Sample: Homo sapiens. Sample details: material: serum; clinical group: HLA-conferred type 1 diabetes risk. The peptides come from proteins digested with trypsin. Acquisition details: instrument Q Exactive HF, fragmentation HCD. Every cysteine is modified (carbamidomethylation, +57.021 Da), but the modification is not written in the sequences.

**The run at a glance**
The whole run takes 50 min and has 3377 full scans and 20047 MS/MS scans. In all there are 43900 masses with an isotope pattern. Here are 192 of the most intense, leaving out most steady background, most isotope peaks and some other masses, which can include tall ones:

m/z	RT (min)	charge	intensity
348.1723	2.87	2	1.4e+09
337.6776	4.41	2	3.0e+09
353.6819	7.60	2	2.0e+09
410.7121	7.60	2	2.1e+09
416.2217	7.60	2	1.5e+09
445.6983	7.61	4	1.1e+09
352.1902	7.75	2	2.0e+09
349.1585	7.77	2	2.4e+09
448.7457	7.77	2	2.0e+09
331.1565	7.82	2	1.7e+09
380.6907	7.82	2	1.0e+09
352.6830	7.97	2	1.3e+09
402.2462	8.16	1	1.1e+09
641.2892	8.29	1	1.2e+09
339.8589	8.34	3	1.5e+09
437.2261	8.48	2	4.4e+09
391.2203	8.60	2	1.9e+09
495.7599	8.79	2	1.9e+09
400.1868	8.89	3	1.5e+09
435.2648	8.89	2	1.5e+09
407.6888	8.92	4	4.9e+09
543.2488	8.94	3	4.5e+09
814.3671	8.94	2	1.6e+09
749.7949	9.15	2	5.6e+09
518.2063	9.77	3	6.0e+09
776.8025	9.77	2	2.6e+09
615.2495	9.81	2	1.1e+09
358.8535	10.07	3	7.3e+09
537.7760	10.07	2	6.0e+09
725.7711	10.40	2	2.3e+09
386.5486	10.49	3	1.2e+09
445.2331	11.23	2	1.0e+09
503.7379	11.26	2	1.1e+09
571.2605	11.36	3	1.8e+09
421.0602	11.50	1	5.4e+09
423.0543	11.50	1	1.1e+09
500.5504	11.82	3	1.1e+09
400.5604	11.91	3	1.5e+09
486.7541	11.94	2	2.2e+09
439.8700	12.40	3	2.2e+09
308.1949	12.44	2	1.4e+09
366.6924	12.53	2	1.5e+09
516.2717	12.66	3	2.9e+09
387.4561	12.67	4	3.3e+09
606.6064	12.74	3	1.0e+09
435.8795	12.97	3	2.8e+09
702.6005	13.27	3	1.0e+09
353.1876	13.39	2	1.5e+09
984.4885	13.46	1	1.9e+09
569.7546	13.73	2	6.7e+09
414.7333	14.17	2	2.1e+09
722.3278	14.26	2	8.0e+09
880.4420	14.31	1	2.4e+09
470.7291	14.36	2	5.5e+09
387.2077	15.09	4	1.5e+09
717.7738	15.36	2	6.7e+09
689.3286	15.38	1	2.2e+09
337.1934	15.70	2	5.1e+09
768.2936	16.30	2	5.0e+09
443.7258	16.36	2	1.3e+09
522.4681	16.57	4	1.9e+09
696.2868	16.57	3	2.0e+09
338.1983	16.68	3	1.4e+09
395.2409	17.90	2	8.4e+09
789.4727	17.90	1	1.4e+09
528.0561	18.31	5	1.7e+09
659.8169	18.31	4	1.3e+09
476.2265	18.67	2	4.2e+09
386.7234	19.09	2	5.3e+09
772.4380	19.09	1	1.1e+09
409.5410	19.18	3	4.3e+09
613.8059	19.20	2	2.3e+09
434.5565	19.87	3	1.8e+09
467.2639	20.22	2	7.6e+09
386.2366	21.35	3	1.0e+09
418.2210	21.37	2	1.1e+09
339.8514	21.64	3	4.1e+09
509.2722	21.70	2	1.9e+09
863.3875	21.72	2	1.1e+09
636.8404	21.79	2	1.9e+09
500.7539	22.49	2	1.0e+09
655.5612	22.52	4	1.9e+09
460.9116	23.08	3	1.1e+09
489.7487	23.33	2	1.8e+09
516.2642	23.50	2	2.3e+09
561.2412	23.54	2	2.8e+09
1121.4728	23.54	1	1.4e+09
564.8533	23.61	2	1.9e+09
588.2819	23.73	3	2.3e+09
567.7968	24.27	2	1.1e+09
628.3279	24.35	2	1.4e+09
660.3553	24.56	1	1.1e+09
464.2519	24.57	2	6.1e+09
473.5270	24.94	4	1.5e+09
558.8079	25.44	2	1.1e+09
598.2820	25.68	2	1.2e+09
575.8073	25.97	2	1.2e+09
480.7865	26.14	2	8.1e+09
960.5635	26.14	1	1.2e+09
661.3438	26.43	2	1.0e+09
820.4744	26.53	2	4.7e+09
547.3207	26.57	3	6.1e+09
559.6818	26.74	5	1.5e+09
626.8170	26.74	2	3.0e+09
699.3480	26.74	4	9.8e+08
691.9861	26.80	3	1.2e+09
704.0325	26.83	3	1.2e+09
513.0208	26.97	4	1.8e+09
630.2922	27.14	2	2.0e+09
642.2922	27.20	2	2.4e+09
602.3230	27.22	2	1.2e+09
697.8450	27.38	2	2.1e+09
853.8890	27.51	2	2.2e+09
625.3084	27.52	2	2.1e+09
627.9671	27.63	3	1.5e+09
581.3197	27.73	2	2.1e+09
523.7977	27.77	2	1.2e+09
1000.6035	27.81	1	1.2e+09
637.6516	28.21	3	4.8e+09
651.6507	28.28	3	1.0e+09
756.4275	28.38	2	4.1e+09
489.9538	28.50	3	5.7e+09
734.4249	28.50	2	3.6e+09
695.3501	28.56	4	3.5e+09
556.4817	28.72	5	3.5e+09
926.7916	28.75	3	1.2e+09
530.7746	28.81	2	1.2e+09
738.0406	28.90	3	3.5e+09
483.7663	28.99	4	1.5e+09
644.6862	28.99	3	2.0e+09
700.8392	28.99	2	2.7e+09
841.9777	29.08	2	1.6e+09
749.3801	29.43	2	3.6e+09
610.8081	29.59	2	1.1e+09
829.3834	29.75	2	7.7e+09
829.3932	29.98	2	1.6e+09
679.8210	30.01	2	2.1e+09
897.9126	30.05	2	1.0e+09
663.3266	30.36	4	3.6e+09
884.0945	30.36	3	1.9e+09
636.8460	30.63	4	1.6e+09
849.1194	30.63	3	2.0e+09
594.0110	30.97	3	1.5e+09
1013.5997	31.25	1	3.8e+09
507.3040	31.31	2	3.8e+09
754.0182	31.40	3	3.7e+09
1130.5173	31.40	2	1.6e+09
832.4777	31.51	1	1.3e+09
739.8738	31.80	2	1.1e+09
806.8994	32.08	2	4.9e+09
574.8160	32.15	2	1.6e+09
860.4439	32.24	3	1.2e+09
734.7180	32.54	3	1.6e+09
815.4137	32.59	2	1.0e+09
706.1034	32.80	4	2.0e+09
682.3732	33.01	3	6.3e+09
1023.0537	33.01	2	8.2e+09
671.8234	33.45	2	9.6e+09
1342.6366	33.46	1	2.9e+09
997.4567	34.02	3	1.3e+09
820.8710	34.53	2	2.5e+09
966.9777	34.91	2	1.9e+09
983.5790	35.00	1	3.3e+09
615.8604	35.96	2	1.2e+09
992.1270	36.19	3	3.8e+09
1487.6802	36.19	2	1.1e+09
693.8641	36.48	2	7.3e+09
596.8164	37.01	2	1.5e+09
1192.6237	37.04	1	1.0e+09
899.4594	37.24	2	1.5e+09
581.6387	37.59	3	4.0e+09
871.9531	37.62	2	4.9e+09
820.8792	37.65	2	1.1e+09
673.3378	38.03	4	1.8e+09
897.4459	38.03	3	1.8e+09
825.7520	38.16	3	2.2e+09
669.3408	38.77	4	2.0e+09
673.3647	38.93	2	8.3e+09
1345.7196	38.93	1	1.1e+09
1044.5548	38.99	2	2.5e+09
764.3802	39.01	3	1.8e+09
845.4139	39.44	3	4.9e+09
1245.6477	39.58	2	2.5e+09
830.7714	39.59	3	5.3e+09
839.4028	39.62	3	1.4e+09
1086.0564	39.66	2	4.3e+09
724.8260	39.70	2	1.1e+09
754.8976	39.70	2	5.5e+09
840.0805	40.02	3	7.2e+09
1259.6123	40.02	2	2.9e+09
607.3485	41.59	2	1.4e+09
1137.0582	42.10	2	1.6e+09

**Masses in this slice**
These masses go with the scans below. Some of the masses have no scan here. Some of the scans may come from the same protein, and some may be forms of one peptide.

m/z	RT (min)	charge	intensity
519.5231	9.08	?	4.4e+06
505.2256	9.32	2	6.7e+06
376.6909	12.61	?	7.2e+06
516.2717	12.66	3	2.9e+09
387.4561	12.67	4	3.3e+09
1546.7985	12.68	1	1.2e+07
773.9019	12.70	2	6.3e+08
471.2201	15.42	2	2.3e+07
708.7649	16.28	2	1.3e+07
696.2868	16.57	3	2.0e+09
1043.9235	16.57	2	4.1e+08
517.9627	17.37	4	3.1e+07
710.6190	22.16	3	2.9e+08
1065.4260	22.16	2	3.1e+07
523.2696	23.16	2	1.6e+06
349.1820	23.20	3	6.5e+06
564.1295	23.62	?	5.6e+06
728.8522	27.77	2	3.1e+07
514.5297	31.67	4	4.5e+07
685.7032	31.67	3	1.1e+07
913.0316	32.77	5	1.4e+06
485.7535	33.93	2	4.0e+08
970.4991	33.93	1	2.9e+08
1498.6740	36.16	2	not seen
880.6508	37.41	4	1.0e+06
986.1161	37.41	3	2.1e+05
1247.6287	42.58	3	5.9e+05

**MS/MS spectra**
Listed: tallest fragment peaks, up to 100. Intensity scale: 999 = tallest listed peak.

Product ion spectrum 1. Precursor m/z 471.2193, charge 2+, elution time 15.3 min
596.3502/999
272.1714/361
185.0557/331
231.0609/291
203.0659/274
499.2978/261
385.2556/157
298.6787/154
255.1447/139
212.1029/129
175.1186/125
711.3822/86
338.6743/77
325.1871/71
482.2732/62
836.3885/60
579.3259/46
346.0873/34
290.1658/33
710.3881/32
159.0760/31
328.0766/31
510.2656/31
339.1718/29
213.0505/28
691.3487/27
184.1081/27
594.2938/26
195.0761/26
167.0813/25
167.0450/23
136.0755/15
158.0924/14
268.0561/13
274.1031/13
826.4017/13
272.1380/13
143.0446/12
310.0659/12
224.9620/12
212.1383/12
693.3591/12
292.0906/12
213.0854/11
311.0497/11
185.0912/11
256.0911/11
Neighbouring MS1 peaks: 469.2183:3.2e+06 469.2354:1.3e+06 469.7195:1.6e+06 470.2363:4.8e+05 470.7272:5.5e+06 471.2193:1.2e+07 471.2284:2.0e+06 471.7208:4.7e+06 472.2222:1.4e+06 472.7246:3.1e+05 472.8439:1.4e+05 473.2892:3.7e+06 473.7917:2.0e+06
Shortlist:
- DDN(+0.98)PNLPR: 0.99
Peak identities: 158.0924 y1-NH3 | 175.1186 y1 | 184.1081 int. PN-CO | 185.0912 int. N(+0.98)P-CO | 203.0659 a2 | 212.1029 int. PN | 213.0505 b2-H2O | 213.0854 int. N(+0.98)P | 231.0609 b2 | 255.1447 y2-NH3 | 272.1714 y2 | 290.1658 y5-NH3++ | 298.6787 y5++ | 325.1871 int. PNL | 328.0766 b3-H2O | 346.0873 b3 | 385.2556 y3 | 482.2732 y4-NH3 | 499.2978 y4 | 579.3259 y5-NH3 | 596.3502 y5 | 711.3822 y6 | 826.4017 y7

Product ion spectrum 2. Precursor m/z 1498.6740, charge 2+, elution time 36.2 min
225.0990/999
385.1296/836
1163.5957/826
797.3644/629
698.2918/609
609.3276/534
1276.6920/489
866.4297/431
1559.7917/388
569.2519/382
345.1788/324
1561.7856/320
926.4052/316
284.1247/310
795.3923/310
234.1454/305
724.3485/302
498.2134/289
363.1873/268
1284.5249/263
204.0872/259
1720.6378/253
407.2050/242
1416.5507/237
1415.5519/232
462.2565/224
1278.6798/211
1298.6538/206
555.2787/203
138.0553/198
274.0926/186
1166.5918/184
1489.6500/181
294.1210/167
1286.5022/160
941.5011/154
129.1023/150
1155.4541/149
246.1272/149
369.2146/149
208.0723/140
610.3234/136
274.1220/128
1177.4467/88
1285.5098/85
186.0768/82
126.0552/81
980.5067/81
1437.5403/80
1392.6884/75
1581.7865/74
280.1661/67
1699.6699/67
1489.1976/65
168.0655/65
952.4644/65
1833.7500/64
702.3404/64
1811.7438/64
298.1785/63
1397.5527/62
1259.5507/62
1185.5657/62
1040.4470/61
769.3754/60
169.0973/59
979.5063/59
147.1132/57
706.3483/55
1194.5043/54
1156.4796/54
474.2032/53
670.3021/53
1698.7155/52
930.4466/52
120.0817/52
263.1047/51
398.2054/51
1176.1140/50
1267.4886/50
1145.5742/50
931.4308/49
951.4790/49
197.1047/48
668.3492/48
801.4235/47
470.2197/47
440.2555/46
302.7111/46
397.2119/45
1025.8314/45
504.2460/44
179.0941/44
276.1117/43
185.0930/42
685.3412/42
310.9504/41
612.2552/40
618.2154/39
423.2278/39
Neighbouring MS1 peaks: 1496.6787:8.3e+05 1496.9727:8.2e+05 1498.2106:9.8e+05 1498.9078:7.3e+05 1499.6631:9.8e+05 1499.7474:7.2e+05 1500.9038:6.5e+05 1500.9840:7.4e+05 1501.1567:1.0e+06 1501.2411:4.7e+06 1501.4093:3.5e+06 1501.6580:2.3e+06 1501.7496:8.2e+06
Shortlist:
- SHCIAEVENDEMPADLPSLAADFVESK with a sodium ion in place of a proton (+21.982 Da) (unlocalised): 0.90
Peak identities: 120.0817 Imm-F | 129.1023 y1-H2O | 147.1132 y1 | 169.0973 int. PA | 185.0930 int. PS | 197.1047 a2 | 225.0990 b2 | 234.1454 y2 | 246.1272 int. CI-CO | 263.1047 int. DF | 274.1220 int. CI | 280.1661 int. LPS-H2O | 298.1785 int. LPS | 345.1788 y3-H2O | 363.1873 y3 | 369.2146 int. PSLA | 385.1296 b3 | 462.2565 y4 | 470.2197 a4 | 474.2032 int. CIAE | 498.2134 b4 | 555.2787 int. PSLAAD | 569.2519 b5 | 609.3276 y5 | 670.3021 a6 | 698.2918 b6 | 706.3483 y6-H2O | 724.3485 y6 | 795.3923 y7 | 797.3644 b7 | 866.4297 y8 | 926.4052 b8 | 979.5063 y9 | 1040.4470 b9 | 1145.5742 y11-H2O | 1155.4541 b10 | 1163.5957 y11 | 1194.5043 b22++ | 1259.5507 b23-NH3++ | 1267.4886 b11-NH3 | 1276.6920 y12 | 1284.5249 b11 | 1397.5527 b12-H2O | 1415.5519 b12 | 1416.5507 b12 13C | 1489.6500 prec-H2O++ | 1581.7865 y15 | 1720.6378 b15 | 1833.7500 b16

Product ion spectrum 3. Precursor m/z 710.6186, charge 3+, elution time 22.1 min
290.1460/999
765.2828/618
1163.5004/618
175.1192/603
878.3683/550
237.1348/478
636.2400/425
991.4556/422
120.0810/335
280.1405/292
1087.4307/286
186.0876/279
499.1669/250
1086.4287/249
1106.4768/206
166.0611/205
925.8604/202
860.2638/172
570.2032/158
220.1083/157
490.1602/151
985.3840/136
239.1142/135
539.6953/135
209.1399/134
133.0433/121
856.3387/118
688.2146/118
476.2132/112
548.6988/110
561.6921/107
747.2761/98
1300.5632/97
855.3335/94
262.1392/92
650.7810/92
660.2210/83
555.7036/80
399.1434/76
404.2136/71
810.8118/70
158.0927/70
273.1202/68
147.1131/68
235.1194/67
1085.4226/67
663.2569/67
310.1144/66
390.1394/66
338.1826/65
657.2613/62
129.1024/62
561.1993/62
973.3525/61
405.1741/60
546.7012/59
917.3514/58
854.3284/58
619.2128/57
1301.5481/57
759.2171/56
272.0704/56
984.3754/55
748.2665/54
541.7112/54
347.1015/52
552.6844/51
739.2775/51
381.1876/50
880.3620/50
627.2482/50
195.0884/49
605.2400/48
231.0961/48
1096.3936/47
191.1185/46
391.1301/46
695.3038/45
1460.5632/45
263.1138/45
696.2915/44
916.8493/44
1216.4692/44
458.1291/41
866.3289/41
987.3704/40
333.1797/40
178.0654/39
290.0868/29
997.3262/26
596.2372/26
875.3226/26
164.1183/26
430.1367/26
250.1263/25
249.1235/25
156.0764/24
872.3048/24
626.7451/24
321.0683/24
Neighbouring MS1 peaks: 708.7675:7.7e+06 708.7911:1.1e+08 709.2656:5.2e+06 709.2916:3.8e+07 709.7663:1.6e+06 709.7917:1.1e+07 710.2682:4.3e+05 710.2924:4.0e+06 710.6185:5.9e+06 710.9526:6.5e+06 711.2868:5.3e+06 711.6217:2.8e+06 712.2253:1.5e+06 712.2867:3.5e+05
Shortlist:
- (+43.01)-VHTECCHGDLLECADDR: 0.85
- something else: 0.15
Peak identities: 133.0433 Imm-C(cam) | 158.0927 y1-NH3 | 175.1192 y1 | 195.0884 int. HG | 231.0961 int. TE | 239.1142 int. HT | 273.1202 y2-NH3 | 280.1405 b2 | 290.1460 y2 | 310.1144 y5-NH3++ | 321.0683 int. CC | 347.1015 int. CAD | 381.1876 b3 | 391.1301 int. TEC | 405.1741 y3 | 458.1291 int. CCH | 476.2132 y4 | 561.1993 b9-H2O++ | 570.2032 b9++ | 619.2128 y5-NH3 | 626.7451 b10++ | 636.2400 y5 | 650.7810 y11++ | 663.2569 y16+++ | 747.2761 y6-H2O | 765.2828 y6 | 810.8118 y13++ | 854.3284 b14-H2O++ | 866.3289 y14-H2O++ | 878.3683 y7 | 916.8493 y15-H2O++ | 917.3514 y15-NH3++ | 925.8604 y15++ | 985.3840 y16-H2O++ | 991.4556 y8 | 1106.4768 y9 | 1163.5004 y10 | 1300.5632 y11

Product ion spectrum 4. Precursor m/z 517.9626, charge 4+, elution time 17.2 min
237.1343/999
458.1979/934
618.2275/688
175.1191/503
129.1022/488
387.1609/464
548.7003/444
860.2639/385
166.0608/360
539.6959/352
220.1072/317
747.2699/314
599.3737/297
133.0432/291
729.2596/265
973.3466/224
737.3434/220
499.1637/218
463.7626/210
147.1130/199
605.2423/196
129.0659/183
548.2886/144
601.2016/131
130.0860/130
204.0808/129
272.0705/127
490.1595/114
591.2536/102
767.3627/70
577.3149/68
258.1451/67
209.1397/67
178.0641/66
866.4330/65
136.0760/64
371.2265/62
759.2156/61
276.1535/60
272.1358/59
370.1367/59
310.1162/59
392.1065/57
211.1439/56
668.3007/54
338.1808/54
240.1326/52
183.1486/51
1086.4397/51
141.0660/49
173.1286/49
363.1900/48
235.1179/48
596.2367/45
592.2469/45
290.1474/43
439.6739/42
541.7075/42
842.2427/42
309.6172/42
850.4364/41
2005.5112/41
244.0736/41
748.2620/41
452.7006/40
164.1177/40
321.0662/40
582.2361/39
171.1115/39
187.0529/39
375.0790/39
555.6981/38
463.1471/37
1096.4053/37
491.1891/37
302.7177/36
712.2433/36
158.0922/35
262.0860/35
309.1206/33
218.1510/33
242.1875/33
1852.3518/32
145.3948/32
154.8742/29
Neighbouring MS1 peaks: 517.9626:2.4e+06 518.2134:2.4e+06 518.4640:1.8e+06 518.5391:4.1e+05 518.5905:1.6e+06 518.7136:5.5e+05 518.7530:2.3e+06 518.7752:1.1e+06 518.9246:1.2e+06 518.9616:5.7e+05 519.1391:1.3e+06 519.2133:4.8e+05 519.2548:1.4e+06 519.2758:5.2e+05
Shortlist:
- VHTECCHGDLLECAD(-18.01)DR: 0.65
- VHTECCHGDLLECADD(-18.01)R: 0.25
Peak identities for the first candidate: 133.0432 Imm-C(cam) | 158.0922 y1-NH3 | 175.1191 y1 | 209.1397 a2 | 237.1343 b2 | 272.1358 y2-H2O | 290.1474 y2 | 309.6172 y5++ | 310.1162 int. HGD | 321.0662 int. CC | 338.1808 b3 | 370.1367 y3-NH3 | 387.1609 y3 | 458.1979 y4 | 491.1891 b8++ | 539.6959 b9-H2O++ | 548.7003 b9++ | 596.2367 b10-H2O++ | 601.2016 y5-NH3 | 605.2423 b10++ | 618.2275 y5 | 729.2596 y6-H2O | 747.2699 y6 | 1096.4053 b9

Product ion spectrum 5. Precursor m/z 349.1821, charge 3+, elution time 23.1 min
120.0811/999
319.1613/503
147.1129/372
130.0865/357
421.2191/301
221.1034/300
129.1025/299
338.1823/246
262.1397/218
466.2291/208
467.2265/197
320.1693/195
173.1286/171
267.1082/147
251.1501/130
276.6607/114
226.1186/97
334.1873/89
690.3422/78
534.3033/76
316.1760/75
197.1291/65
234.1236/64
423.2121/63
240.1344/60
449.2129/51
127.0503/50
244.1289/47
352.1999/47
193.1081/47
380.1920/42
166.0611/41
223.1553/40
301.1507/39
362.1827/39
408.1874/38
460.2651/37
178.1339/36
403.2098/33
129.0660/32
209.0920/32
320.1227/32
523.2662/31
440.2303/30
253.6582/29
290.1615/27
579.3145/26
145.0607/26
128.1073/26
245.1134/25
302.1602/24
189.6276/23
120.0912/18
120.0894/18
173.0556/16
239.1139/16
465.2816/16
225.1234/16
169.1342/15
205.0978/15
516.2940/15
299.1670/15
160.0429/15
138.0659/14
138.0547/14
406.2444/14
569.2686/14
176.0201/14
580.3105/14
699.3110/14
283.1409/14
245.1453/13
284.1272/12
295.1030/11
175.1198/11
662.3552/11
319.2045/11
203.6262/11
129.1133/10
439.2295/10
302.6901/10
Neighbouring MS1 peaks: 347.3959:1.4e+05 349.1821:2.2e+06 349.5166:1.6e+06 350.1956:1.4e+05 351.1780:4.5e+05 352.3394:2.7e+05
Shortlist:
- SLHT(+27.99)LFGDK: 0.90
Peak identities: 120.0811 Imm-F | 129.1025 y1-H2O | 130.0865 y1-NH3 | 145.0607 int. GD-CO | 147.1129 y1 | 173.0556 int. GD | 173.1286 a2 | 205.0978 int. FG | 223.1553 int. LH-CO | 239.1139 int. HT(+27.99)-CO | 244.1289 y2-H2O | 245.1134 y2-NH3 | 251.1501 int. LH | 262.1397 y2 | 267.1082 int. HT(+27.99) | 290.1615 y5++ | 301.1507 y3-H2O | 319.1613 y3 | 320.1227 int. FGD | 320.1693 b3-H2O | 338.1823 b3 | 362.1827 int. LHT(+27.99)-H2O | 380.1920 int. LHT(+27.99) | 423.2121 y7++ | 439.2295 a4 | 449.2129 b4-H2O | 466.2291 y4 | 467.2265 b4 | 523.2662 prec++ | 579.3145 y5 | 580.3105 b5 | 690.3422 y6-H2O

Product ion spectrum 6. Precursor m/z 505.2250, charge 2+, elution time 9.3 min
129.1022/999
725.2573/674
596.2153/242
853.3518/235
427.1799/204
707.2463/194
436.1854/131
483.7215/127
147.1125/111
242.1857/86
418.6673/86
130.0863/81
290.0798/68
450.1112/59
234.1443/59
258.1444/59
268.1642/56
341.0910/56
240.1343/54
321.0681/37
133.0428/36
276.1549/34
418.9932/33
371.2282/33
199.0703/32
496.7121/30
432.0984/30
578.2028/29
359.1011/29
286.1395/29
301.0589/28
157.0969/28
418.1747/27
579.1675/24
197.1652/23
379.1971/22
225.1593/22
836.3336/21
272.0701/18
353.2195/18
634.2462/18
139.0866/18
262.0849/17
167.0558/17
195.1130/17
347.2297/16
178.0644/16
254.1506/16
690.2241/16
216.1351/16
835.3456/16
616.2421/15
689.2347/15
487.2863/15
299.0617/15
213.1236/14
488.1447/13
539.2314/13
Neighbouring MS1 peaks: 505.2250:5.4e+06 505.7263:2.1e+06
Shortlist:
- (+43.01)-IKECCEK: 0.45
- (+43.01)-LKECCEK: 0.45
Peak identities for the first candidate: 129.1022 a1 | 130.0863 y1-NH3 | 133.0428 Imm-C(cam) | 147.1125 y1 | 157.0969 b1 | 258.1444 y2-H2O | 262.0849 int. EC-CO | 268.1642 b2-NH3 | 272.0701 int. EC-H2O | 276.1549 y2 | 290.0798 int. EC | 321.0681 int. CC | 418.1747 y3-H2O | 418.6673 y6-NH3++ | 427.1799 y6++ | 432.0984 int. ECC-H2O | 436.1854 y3 | 450.1112 int. ECC | 496.7121 prec-NH3++ | 578.2028 y4-H2O | 596.2153 y4 | 707.2463 y5-H2O | 725.2573 y5 | 835.3456 y6-H2O | 836.3336 y6-NH3 | 853.3518 y6

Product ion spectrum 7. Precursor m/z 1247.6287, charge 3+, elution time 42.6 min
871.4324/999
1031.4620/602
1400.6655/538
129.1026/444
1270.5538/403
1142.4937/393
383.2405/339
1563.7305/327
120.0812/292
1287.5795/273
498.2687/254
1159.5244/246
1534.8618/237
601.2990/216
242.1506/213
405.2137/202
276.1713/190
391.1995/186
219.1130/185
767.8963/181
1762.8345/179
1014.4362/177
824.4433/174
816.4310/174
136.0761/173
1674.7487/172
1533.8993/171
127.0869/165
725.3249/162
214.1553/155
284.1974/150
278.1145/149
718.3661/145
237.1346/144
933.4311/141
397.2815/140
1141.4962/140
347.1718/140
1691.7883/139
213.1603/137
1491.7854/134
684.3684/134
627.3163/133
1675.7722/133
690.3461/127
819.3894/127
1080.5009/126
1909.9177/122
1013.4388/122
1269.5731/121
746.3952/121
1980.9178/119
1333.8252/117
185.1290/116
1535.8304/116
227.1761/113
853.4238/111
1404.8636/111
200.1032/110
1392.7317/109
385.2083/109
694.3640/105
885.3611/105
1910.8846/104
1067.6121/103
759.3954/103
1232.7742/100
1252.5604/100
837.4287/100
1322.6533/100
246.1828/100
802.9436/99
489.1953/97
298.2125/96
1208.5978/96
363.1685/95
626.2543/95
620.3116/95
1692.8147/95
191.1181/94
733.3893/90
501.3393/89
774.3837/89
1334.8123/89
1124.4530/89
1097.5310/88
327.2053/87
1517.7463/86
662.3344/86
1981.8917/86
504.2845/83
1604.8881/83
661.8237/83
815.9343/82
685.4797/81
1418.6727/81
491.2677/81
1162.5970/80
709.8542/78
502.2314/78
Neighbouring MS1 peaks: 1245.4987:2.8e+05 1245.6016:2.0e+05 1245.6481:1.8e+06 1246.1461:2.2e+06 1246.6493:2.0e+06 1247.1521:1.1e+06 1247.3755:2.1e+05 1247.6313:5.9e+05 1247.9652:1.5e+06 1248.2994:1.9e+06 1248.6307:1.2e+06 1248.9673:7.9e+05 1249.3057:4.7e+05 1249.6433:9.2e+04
Shortlist:
- FKDLGEENFK(+43.01)ALVLIAFAQYLQQCPFEDHVK: 0.85
- something else: 0.15
Peak identities: 120.0812 Imm-F | 129.1026 y1-H2O | 136.0761 Imm-Y | 185.1290 int. AL | 191.1181 int. AF-CO | 200.1032 int. AQ | 213.1603 int. LV | 214.1553 int. LQ-CO | 219.1130 int. AF | 227.1761 int. LI | 237.1346 int. HV | 242.1506 int. LQ | 246.1828 y2 | 276.1713 b2 | 284.1974 int. ALV | 298.2125 int. LIA | 347.1718 int. FAQ | 363.1685 int. AQY | 383.2405 y3 | 391.1995 b3 | 397.2815 int. ALVL | 405.2137 int. QYL | 489.1953 int. PFED | 498.2687 y4 | 504.2845 b4 | 626.2543 int. PFEDH | 627.3163 y5 | 661.8237 b11++ | 690.3461 b6 | 709.8542 b12-NH3++ | 718.3661 b12++ | 725.3249 int. PFEDHV | 759.3954 b13-NH3++ | 767.8963 b13++ | 774.3837 y6 | 815.9343 b14-NH3++ | 819.3894 b7 | 824.4433 b14++ | 853.4238 y7-H2O | 871.4324 y7 | 933.4311 b8 | 1014.4362 y8-NH3 | 1031.4620 y8 | 1080.5009 b9 | 1142.4937 y9-NH3 | 1159.5244 y9 | 1162.5970 b20-NH3++ | 1269.5731 y10-H2O | 1270.5538 y10-NH3 | 1287.5795 y10 | 1322.6533 b11 | 1400.6655 y11 | 1563.7305 y12 | 1674.7487 y13-NH3 | 1691.7883 y13 | 1762.8345 y14 | 1980.9178 y16

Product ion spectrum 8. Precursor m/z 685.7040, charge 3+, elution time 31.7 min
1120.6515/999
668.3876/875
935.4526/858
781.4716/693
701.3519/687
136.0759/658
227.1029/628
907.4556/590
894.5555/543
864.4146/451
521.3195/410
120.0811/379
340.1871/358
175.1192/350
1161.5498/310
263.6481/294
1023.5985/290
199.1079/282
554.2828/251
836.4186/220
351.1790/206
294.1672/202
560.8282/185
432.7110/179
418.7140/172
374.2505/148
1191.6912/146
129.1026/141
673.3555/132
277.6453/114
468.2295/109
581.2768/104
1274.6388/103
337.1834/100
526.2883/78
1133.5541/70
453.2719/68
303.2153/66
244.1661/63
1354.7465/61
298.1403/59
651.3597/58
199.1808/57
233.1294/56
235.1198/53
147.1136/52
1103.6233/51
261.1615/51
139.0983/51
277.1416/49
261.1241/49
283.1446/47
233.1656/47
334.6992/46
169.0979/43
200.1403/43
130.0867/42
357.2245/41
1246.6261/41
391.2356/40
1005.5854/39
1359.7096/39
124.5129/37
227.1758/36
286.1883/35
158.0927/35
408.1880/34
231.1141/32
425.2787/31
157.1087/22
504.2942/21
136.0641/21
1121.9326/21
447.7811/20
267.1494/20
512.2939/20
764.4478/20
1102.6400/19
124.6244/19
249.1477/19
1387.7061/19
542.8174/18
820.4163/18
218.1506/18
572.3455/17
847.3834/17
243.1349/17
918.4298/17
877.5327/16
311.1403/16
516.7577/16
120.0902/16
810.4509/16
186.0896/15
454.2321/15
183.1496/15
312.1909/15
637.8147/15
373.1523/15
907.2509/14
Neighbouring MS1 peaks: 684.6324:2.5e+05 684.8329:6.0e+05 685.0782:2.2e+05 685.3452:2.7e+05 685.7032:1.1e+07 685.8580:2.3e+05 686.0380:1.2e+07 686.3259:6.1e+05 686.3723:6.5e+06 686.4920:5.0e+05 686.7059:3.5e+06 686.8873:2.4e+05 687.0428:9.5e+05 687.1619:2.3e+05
Shortlist:
- RHPYFYAPELLFFAKR: 0.99
Peak identities: 120.0811 Imm-F | 136.0759 Imm-Y | 157.1087 y1-H2O | 158.0927 y1-NH3 | 169.0979 int. AP | 175.1192 y1 | 199.1079 int. PE-CO | 199.1808 int. LL-CO | 200.1403 int. AK | 227.1029 int. PE | 227.1758 int. LL | 233.1294 int. PY-CO | 235.1198 int. HP | 243.1349 int. EL | 261.1241 int. PY | 261.1615 y4++ | 277.1416 b2-NH3 | 277.6453 b4++ | 283.1446 int. YF-CO | 286.1883 y2-NH3 | 294.1672 b2 | 298.1403 int. APE | 303.2153 y2 | 311.1403 int. YF | 334.6992 y5++ | 340.1871 int. PEL | 351.1790 b5++ | 357.2245 y3-NH3 | 374.2505 y3 | 391.2356 y6++ | 432.7110 b6++ | 447.7811 y7++ | 453.2719 int. PELL | 468.2295 b7++ | 504.2942 y4-NH3 | 516.7577 b8++ | 521.3195 y4 | 526.2883 a4 | 554.2828 b4 | 560.8282 y9++ | 581.2768 b9++ | 637.8147 b10++ | 651.3597 y5-NH3 | 668.3876 y5 | 673.3555 a5 | 701.3519 b5 | 764.4478 y6-NH3 | 781.4716 y6 | 836.4186 a6 | 847.3834 b6-NH3 | 864.4146 b6 | 877.5327 y7-NH3 | 894.5555 y7 | 907.4556 a7 | 918.4298 b7-NH3 | 935.4526 b7 | 1005.5854 y8-H2O | 1023.5985 y8 | 1102.6400 y9-H2O | 1103.6233 y9-NH3 | 1120.6515 y9 | 1133.5541 a9 | 1161.5498 b9 | 1191.6912 y10 | 1274.6388 b10 | 1354.7465 y11 | 1387.7061 b11

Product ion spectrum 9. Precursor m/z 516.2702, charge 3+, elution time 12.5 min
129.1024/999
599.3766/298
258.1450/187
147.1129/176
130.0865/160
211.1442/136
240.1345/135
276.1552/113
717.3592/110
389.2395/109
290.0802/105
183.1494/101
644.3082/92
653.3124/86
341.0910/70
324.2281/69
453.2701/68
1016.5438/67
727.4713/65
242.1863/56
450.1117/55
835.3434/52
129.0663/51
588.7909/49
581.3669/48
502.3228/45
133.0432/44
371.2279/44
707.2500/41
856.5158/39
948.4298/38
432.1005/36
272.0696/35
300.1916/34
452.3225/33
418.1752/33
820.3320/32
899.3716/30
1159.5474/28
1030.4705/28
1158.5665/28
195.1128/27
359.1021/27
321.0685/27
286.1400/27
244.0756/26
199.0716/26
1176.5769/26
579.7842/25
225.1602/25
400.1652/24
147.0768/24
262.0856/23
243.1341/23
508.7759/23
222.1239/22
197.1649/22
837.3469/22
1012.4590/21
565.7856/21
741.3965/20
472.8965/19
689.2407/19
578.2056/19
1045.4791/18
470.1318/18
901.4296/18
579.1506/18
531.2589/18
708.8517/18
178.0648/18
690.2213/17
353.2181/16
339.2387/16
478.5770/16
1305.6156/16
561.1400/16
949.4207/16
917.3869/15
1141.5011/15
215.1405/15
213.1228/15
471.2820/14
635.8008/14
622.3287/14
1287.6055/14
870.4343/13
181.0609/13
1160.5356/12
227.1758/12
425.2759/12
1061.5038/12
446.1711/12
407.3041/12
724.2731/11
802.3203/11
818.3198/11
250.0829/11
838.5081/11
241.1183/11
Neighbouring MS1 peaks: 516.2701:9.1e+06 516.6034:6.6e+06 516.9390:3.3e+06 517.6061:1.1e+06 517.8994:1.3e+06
Shortlist:
- LKECCEKPLLEK: 0.99
Peak identities: 129.1024 y1-H2O | 130.0865 y1-NH3 | 133.0432 Imm-C(cam) | 147.1129 y1 | 183.1494 int. PL-CO | 211.1442 int. PL | 215.1405 int. LE-CO | 225.1602 b2-NH3 | 227.1758 int. LL | 242.1863 b2 | 243.1341 int. LE | 258.1450 y2-H2O | 262.0856 int. EC-CO | 272.0696 int. EC-H2O | 276.1552 y2 | 290.0802 int. EC | 300.1916 y5++ | 321.0685 int. CC | 324.2281 int. PLL | 339.2387 int. KPL | 353.2181 b3-H2O | 371.2279 b3 | 389.2395 y3 | 400.1652 int. KEC-H2O | 418.1752 int. KEC | 432.1005 int. ECC-H2O | 450.1117 int. ECC | 452.3225 int. KPLL | 453.2701 int. PLLE | 478.5770 y11+++ | 502.3228 y4 | 508.7759 y8++ | 531.2589 b4 | 578.2056 int. KECC | 579.1506 int. ECCE | 579.7842 b9++ | 581.3669 y5-H2O | 588.7909 y9++ | 599.3766 y5 | 644.3082 y10-H2O++ | 653.3124 y10++ | 708.8517 y11-NH3++ | 717.3592 y11++ | 727.4713 y6 | 802.3203 b6-H2O | 820.3320 b6 | 838.5081 y7-H2O | 856.5158 y7 | 948.4298 b7 | 1016.5438 y8 | 1045.4791 b8 | 1158.5665 b9 | 1159.5474 y9-NH3 | 1176.5769 y9 | 1287.6055 y10-H2O | 1305.6156 y10

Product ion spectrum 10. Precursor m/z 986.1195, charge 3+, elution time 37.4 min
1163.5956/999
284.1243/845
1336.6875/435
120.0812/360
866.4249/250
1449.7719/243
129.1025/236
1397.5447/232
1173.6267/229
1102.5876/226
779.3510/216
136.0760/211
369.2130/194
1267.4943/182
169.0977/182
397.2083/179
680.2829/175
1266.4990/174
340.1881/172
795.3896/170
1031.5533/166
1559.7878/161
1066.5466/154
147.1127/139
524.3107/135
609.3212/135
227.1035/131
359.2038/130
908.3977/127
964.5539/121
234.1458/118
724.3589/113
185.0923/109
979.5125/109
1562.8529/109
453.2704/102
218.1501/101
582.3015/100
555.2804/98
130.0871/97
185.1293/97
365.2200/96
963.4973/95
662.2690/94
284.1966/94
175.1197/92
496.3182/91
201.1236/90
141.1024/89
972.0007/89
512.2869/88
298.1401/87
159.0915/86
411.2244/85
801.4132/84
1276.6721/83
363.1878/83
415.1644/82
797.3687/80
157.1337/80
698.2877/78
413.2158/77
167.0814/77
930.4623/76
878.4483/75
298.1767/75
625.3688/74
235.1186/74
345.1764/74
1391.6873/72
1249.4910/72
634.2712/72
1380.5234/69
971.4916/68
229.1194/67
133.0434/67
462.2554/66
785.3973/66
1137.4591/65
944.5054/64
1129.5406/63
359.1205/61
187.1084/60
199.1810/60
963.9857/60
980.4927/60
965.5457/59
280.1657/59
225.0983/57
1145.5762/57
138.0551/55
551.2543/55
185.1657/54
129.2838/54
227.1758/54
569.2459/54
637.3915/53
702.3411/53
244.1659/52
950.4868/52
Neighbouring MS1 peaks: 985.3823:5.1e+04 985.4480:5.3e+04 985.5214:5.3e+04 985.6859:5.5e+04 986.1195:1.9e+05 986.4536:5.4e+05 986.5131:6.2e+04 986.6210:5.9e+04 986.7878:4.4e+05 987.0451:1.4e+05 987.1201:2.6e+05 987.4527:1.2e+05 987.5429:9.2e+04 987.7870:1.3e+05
Shortlist: no reliable match

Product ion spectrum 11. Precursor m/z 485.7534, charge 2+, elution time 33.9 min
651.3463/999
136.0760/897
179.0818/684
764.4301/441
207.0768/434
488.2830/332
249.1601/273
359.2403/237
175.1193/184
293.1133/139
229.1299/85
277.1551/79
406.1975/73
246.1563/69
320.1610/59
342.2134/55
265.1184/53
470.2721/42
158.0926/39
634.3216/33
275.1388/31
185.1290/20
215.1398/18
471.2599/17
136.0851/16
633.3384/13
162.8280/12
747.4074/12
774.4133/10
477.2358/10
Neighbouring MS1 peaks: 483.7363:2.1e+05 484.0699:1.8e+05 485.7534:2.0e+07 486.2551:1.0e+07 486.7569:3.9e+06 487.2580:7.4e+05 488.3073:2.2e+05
Shortlist:
- (+43.01)-YLYEIAR: 0.90
Peak identities: 136.0760 Imm-Y | 158.0926 y1-NH3 | 175.1193 y1 | 179.0818 a1 | 185.1290 int. IA | 207.0768 b1 | 229.1299 y2-NH3 | 246.1563 y2 | 249.1601 int. LY-CO | 265.1184 int. YE-CO | 277.1551 int. LY | 293.1133 int. YE | 320.1610 b2 | 342.2134 y3-NH3 | 359.2403 y3 | 406.1975 int. LYE | 470.2721 y4-H2O | 471.2599 y4-NH3 | 477.2358 prec-NH3++ | 488.2830 y4 | 633.3384 y5-H2O | 634.3216 y5-NH3 | 651.3463 y5 | 747.4074 y6-NH3 | 764.4301 y6

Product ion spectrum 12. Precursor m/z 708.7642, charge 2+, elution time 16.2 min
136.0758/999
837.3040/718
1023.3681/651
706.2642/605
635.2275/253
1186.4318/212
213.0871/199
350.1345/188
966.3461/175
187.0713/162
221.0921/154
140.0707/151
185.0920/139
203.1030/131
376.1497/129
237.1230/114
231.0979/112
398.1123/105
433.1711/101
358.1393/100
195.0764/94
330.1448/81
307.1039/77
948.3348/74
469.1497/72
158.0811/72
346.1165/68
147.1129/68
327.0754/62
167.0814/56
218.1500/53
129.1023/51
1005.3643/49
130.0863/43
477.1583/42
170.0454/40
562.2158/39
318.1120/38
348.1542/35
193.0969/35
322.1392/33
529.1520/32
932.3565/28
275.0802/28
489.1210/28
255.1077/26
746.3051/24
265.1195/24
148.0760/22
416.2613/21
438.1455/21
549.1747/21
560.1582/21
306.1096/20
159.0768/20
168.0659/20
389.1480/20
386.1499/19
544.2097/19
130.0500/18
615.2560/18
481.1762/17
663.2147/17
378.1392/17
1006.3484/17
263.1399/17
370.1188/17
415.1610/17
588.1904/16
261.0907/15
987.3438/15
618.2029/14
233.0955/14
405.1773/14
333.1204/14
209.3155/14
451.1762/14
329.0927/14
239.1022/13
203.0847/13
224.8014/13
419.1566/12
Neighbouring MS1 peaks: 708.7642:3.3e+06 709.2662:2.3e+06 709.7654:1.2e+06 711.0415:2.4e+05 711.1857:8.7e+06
Shortlist:
- ETYGEMAD(-18.01)CCAK: 0.90
Peak identities: 129.1023 y1-H2O | 130.0863 y1-NH3 | 136.0758 Imm-Y | 147.1129 y1 | 159.0768 int. GE-CO | 187.0713 int. GE | 193.0969 int. YG-CO | 203.0847 int. MA | 203.1030 a2 | 213.0871 b2-H2O | 218.1500 y2 | 221.0921 int. YG | 231.0979 b2 | 233.0955 int. EM-CO | 237.1230 int. TY-CO | 261.0907 int. EM | 265.1195 int. TY | 318.1120 int. GEM | 322.1392 int. TYG | 329.0927 int. AD(-18.01)C | 350.1345 int. YGE | 376.1497 b3-H2O | 389.1480 int. GEMA | 419.1566 y7++ | 433.1711 b4-H2O | 481.1762 int. YGEM | 489.1210 int. AD(-18.01)CC | 562.2158 b5-H2O | 618.2029 y5-NH3 | 635.2275 y5 | 706.2642 y6 | 837.3040 y7 | 948.3348 y8-H2O | 966.3461 y8 | 1005.3643 y9-H2O | 1006.3484 y9-NH3 | 1023.3681 y9 | 1186.4318 y10

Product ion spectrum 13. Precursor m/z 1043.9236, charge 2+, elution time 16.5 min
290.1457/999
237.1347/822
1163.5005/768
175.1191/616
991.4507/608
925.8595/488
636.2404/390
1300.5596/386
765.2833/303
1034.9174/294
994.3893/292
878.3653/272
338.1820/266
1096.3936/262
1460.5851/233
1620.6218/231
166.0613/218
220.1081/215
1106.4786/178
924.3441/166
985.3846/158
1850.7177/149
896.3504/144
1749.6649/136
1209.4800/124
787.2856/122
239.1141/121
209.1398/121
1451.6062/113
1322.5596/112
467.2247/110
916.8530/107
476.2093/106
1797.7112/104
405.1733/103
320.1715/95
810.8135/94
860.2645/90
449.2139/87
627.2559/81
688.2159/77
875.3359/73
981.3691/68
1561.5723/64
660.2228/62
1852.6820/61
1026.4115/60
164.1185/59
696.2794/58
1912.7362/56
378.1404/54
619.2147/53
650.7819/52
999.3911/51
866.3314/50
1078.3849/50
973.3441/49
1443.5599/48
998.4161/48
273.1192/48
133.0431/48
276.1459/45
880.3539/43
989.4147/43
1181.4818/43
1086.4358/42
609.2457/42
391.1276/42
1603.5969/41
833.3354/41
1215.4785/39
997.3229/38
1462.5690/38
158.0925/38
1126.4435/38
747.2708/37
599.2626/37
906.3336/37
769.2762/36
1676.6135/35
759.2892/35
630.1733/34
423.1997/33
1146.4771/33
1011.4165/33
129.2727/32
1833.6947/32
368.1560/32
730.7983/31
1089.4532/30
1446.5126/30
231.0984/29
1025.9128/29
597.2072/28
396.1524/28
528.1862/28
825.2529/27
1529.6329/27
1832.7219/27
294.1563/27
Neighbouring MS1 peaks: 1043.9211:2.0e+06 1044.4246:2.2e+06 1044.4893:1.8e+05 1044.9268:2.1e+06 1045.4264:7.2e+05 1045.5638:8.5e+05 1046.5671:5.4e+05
Relative to scan 3, this peptide measures about 43.00 Da lighter. Recurring here: that scan's y7, y8, y9, y10, y11, y11++, y13++ and y15++. Moved by the same mass: scan 3's b2 to 237.1347, b3 to 338.1820.
Shortlist:
- VHTECCHGDLLECADDR: 0.99
Peak identities: 133.0431 Imm-C(cam) | 158.0925 y1-NH3 | 175.1191 y1 | 209.1398 a2 | 231.0984 int. TE | 237.1347 b2 | 239.1141 int. HT | 273.1192 y2-NH3 | 290.1457 y2 | 320.1715 b3-H2O | 338.1820 b3 | 368.1560 int. HTE | 391.1276 int. TEC | 405.1733 y3 | 423.1997 int. HGDL | 449.2139 b4-H2O | 467.2247 b4 | 476.2093 y4 | 528.1862 int. HTEC | 599.2626 a5 | 609.2457 b5-H2O | 619.2147 y5-NH3 | 627.2559 b5 | 636.2404 y5 | 650.7819 y11++ | 730.7983 y12++ | 747.2708 y6-H2O | 759.2892 a6 | 765.2833 y6 | 769.2762 b6-H2O | 787.2856 b6 | 810.8135 y13++ | 866.3314 y14-H2O++ | 875.3359 y14++ | 878.3653 y7 | 896.3504 a7 | 906.3336 b7-H2O | 916.8530 y15-H2O++ | 924.3441 b7 | 925.8595 y15++ | 981.3691 b8 | 985.3846 y16-H2O++ | 991.4507 y8 | 994.3893 y16++ | 1034.9174 prec-H2O++ | 1078.3849 b9-H2O | 1089.4532 y9-NH3 | 1096.3936 b9 | 1106.4786 y9 | 1146.4771 y10-NH3 | 1163.5005 y10 | 1181.4818 a10 | 1209.4800 b10 | 1300.5596 y11 | 1322.5596 b11 | 1443.5599 y12-NH3 | 1451.6062 b12 | 1460.5851 y12 | 1603.5969 y13-NH3 | 1620.6218 y13 | 1749.6649 y14 | 1797.7112 b15 | 1833.6947 y15-NH3 | 1850.7177 y15 | 1912.7362 b16

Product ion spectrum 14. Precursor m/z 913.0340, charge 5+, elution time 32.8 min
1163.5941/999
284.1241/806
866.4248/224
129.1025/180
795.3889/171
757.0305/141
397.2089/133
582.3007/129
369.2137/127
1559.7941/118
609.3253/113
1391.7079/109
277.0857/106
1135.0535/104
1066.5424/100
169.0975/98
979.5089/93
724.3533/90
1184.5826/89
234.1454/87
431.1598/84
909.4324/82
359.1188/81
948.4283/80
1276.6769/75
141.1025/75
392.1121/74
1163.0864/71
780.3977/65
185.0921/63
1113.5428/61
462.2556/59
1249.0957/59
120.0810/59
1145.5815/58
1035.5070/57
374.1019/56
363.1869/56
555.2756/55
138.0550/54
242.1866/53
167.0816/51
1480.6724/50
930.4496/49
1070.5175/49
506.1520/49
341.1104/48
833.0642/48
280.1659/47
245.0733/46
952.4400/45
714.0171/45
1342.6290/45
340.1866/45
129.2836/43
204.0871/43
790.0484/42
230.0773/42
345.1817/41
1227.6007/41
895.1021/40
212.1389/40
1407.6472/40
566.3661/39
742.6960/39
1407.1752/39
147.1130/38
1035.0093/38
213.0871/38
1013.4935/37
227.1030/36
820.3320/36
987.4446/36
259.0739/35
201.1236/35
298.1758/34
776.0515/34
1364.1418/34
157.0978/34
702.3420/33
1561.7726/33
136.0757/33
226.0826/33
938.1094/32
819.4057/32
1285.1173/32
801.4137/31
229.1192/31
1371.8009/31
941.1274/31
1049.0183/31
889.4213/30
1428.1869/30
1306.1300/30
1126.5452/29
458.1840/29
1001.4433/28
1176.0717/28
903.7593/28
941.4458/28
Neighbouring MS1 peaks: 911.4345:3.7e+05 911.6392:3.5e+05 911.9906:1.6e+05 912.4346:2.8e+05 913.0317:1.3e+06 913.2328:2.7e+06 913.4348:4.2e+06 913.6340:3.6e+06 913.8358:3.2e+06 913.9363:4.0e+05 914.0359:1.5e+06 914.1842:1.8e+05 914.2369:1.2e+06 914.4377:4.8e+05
Relative to scan 9, the neutral mass is about 3014.34 Da heavier. Recurring here: scan 9's b2, b6, b7 and y1.
Shortlist:
- LKECCEKPLLEK(+43.01)SHCIAEVENDEM(+15.99)PADLPSLAADFVESK: 0.65
- something else: 0.35
Peak identities: 120.0810 Imm-F | 129.1025 y1-H2O | 141.1025 int. PA-CO | 147.1130 y1 | 157.0978 int. PS-CO | 167.0816 int. PS-H2O | 169.0975 int. PA | 185.0921 int. PS | 201.1236 int. SL | 229.1192 int. EV | 230.0773 int. ND | 234.1454 y2 | 242.1866 b2 | 259.0739 int. EM(+15.99)-H2O | 277.0857 int. EM(+15.99) | 280.1659 int. LPS-H2O | 284.1241 int. PAD | 298.1758 int. LPS | 341.1104 int. END-H2O | 359.1188 int. END | 363.1869 y3 | 369.2137 int. PSLA | 374.1019 int. DEM(+15.99)-H2O | 392.1121 int. DEM(+15.99) | 397.2089 int. PADL | 431.1598 int. M(+15.99)PAD | 462.2556 y4 | 506.1520 int. NDEM(+15.99) | 555.2756 int. PSLAAD | 582.3007 y11++ | 609.3253 y5 | 714.0171 b17+++ | 724.3533 y6 | 757.0305 b18+++ | 780.3977 y15++ | 790.0484 b19+++ | 795.3889 y7 | 820.3320 b6 | 833.0642 b20+++ | 866.4248 y8 | 909.4324 b22+++ | 948.4283 b7 | 952.4400 b23+++ | 979.5089 y9 | 1001.4433 b24+++ | 1035.0093 b16++ | 1035.5070 b16++ 13C | 1066.5424 y10 | 1070.5175 b17++ | 1135.0535 b18++ | 1145.5815 y11-H2O | 1163.5941 y11 | 1176.0717 b19-NH3++ | 1184.5826 b19++ | 1249.0957 b20++ | 1276.6769 y12 | 1306.1300 b21++ | 1391.7079 y13 | 1559.7941 y15

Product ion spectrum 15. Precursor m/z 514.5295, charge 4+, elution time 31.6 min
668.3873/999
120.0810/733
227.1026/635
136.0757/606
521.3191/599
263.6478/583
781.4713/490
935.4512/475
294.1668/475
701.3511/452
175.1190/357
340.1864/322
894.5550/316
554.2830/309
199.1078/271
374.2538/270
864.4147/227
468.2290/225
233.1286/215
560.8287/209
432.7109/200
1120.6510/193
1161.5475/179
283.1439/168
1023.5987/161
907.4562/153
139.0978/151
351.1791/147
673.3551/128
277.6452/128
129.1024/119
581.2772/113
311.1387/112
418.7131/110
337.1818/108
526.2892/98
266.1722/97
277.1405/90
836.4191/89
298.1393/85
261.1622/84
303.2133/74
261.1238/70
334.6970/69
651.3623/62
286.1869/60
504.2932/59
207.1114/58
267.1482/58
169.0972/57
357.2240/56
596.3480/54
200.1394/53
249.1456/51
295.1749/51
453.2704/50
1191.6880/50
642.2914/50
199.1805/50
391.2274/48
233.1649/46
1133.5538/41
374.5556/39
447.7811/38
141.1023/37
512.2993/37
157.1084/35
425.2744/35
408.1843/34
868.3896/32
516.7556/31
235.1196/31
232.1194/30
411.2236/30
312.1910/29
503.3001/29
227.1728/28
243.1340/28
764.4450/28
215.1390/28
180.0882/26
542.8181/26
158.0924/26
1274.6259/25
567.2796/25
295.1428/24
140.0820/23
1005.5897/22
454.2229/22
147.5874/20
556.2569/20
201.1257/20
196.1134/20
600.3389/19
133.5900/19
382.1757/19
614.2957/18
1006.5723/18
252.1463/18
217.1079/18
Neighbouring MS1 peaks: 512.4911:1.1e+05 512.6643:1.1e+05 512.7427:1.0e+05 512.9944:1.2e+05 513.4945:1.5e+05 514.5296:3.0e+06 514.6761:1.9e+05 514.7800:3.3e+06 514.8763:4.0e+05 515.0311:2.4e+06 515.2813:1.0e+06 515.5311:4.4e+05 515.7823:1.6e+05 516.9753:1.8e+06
The same neutral mass as scan 8, at another charge and at about the same time. Shared peaks include that scan's y5++, y6, y7, y7++, y8, y9, y9++ and y10.
Shortlist:
- RHPYFYAPELLFFAKR: 0.99
Peak identities: 120.0810 Imm-F | 136.0757 Imm-Y | 141.1023 int. AP-CO | 147.5874 b2++ | 157.1084 y1-H2O | 158.0924 y1-NH3 | 169.0972 int. AP | 175.1190 y1 | 196.1134 b3++ | 199.1078 int. PE-CO | 200.1394 int. AK | 215.1390 int. EL-CO | 227.1026 int. PE | 233.1286 int. PY-CO | 235.1196 int. HP | 243.1340 int. EL | 261.1238 int. PY | 261.1622 y4++ | 266.1722 a2 | 267.1482 int. FF-CO | 277.1405 b2-NH3 | 277.6452 b4++ | 283.1439 int. YF-CO | 286.1869 y2-NH3 | 294.1668 b2 | 295.1428 int. FF | 298.1393 int. APE | 303.2133 y2 | 311.1387 int. YF | 334.6970 y5++ | 340.1864 int. PEL | 351.1791 b5++ | 357.2240 y3-NH3 | 374.2538 y3 | 382.1757 int. FYA | 411.2236 int. APEL | 432.7109 b6++ | 447.7811 y7++ | 453.2704 int. PELL | 468.2290 b7++ | 503.3001 y8-H2O++ | 504.2932 y4-NH3 | 512.2993 y8++ | 516.7556 b8++ | 521.3191 y4 | 526.2892 a4 | 554.2830 b4 | 560.8287 y9++ | 581.2772 b9++ | 596.3480 y10++ | 600.3389 int. PELLF | 642.2914 int. PYFYA | 651.3623 y5-NH3 | 668.3873 y5 | 673.3551 a5 | 701.3511 b5 | 764.4450 y6-NH3 | 781.4713 y6 | 836.4191 a6 | 864.4147 b6 | 894.5550 y7 | 907.4562 a7 | 935.4512 b7 | 1005.5897 y8-H2O | 1006.5723 y8-NH3 | 1023.5987 y8 | 1120.6510 y9 | 1133.5538 a9 | 1161.5475 b9 | 1191.6880 y10 | 1274.6259 b10

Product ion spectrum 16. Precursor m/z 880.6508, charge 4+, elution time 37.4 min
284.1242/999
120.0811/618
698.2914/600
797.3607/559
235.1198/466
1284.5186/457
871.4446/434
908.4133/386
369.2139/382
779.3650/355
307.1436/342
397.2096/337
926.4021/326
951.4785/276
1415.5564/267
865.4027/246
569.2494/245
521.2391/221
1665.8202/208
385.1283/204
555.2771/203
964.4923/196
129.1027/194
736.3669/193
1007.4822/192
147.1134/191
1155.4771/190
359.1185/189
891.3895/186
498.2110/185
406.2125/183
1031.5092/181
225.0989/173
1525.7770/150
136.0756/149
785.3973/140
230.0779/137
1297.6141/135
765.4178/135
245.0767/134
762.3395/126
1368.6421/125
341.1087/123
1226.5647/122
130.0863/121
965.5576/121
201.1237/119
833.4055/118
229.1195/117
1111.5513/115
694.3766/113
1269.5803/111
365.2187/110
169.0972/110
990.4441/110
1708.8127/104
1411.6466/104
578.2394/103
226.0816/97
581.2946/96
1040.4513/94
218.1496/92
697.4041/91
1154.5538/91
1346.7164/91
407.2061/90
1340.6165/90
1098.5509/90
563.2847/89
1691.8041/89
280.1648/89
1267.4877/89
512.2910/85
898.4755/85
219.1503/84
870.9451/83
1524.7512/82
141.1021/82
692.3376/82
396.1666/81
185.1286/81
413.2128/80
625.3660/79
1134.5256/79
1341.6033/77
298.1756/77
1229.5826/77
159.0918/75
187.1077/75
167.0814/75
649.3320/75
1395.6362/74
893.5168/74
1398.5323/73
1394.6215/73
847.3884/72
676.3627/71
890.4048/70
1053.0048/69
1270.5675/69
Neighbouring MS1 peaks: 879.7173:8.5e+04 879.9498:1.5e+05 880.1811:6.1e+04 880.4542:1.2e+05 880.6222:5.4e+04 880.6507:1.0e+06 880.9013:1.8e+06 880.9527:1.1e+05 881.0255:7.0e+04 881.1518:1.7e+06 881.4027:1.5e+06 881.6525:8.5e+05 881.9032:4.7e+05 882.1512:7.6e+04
Shortlist: unassigned

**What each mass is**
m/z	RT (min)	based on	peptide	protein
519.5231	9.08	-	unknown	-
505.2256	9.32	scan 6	(+43.01)-IKECCEK (I or L uncertain)	ALB (or a close relative)
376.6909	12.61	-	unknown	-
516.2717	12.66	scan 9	LKECCEKPLLEK	ALB
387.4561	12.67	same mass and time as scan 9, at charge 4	LKECCEKPLLEK	ALB
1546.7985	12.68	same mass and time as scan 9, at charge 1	LKECCEKPLLEK	ALB
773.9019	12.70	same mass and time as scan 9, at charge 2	LKECCEKPLLEK	ALB
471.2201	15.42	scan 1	DDN(+0.98)PNLPR	ALB
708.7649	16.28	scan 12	ETYGEMAD(-18.01)CCAK	ALB
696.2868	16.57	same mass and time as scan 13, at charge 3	VHTECCHGDLLECADDR	ALB
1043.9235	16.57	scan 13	VHTECCHGDLLECADDR	ALB
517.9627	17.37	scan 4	VHTECCHGDLLECAD(-18.01)DR (site uncertain)	ALB
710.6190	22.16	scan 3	(+43.01)-VHTECCHGDLLECADDR	ALB
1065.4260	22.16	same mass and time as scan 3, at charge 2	(+43.01)-VHTECCHGDLLECADDR	ALB
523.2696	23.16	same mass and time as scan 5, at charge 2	SLHT(+27.99)LFGDK	ALB
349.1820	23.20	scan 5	SLHT(+27.99)LFGDK	ALB
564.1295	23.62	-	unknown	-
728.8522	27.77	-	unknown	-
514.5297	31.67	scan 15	RHPYFYAPELLFFAKR	ALB
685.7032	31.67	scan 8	RHPYFYAPELLFFAKR	ALB
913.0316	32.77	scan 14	LKECCEKPLLEK(+43.01)SHCIAEVENDEM(+15.99)PADLPSLAADFVESK (uncertain)	ALB, if the peptide is right
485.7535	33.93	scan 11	(+43.01)-YLYEIAR	ALB
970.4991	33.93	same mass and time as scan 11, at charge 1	(+43.01)-YLYEIAR	ALB
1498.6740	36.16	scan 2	SHCIAEVENDEMPADLPSLAADFVESK plus a sodium ion in place of a proton (+21.982 Da), site not determined	ALB
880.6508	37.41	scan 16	unknown	-
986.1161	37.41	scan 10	unknown	-
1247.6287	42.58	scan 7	FKDLGEENFK(+43.01)ALVLIAFAQYLQQCPFEDHVK	ALB

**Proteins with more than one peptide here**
- Scans 1, 2, 3, 4, 5, 6, 7, 8, 9, 11, 12, 13 and 15: 10 peptides of Albumin (ALB, P02768). These scans cover residues 35-65, 89-97, 106-117, 131-138, 162-184, 265-281 and 299-337 of its 609 residues. 1 of the peptides could also come from a close relative. Scan 14 may belong here too.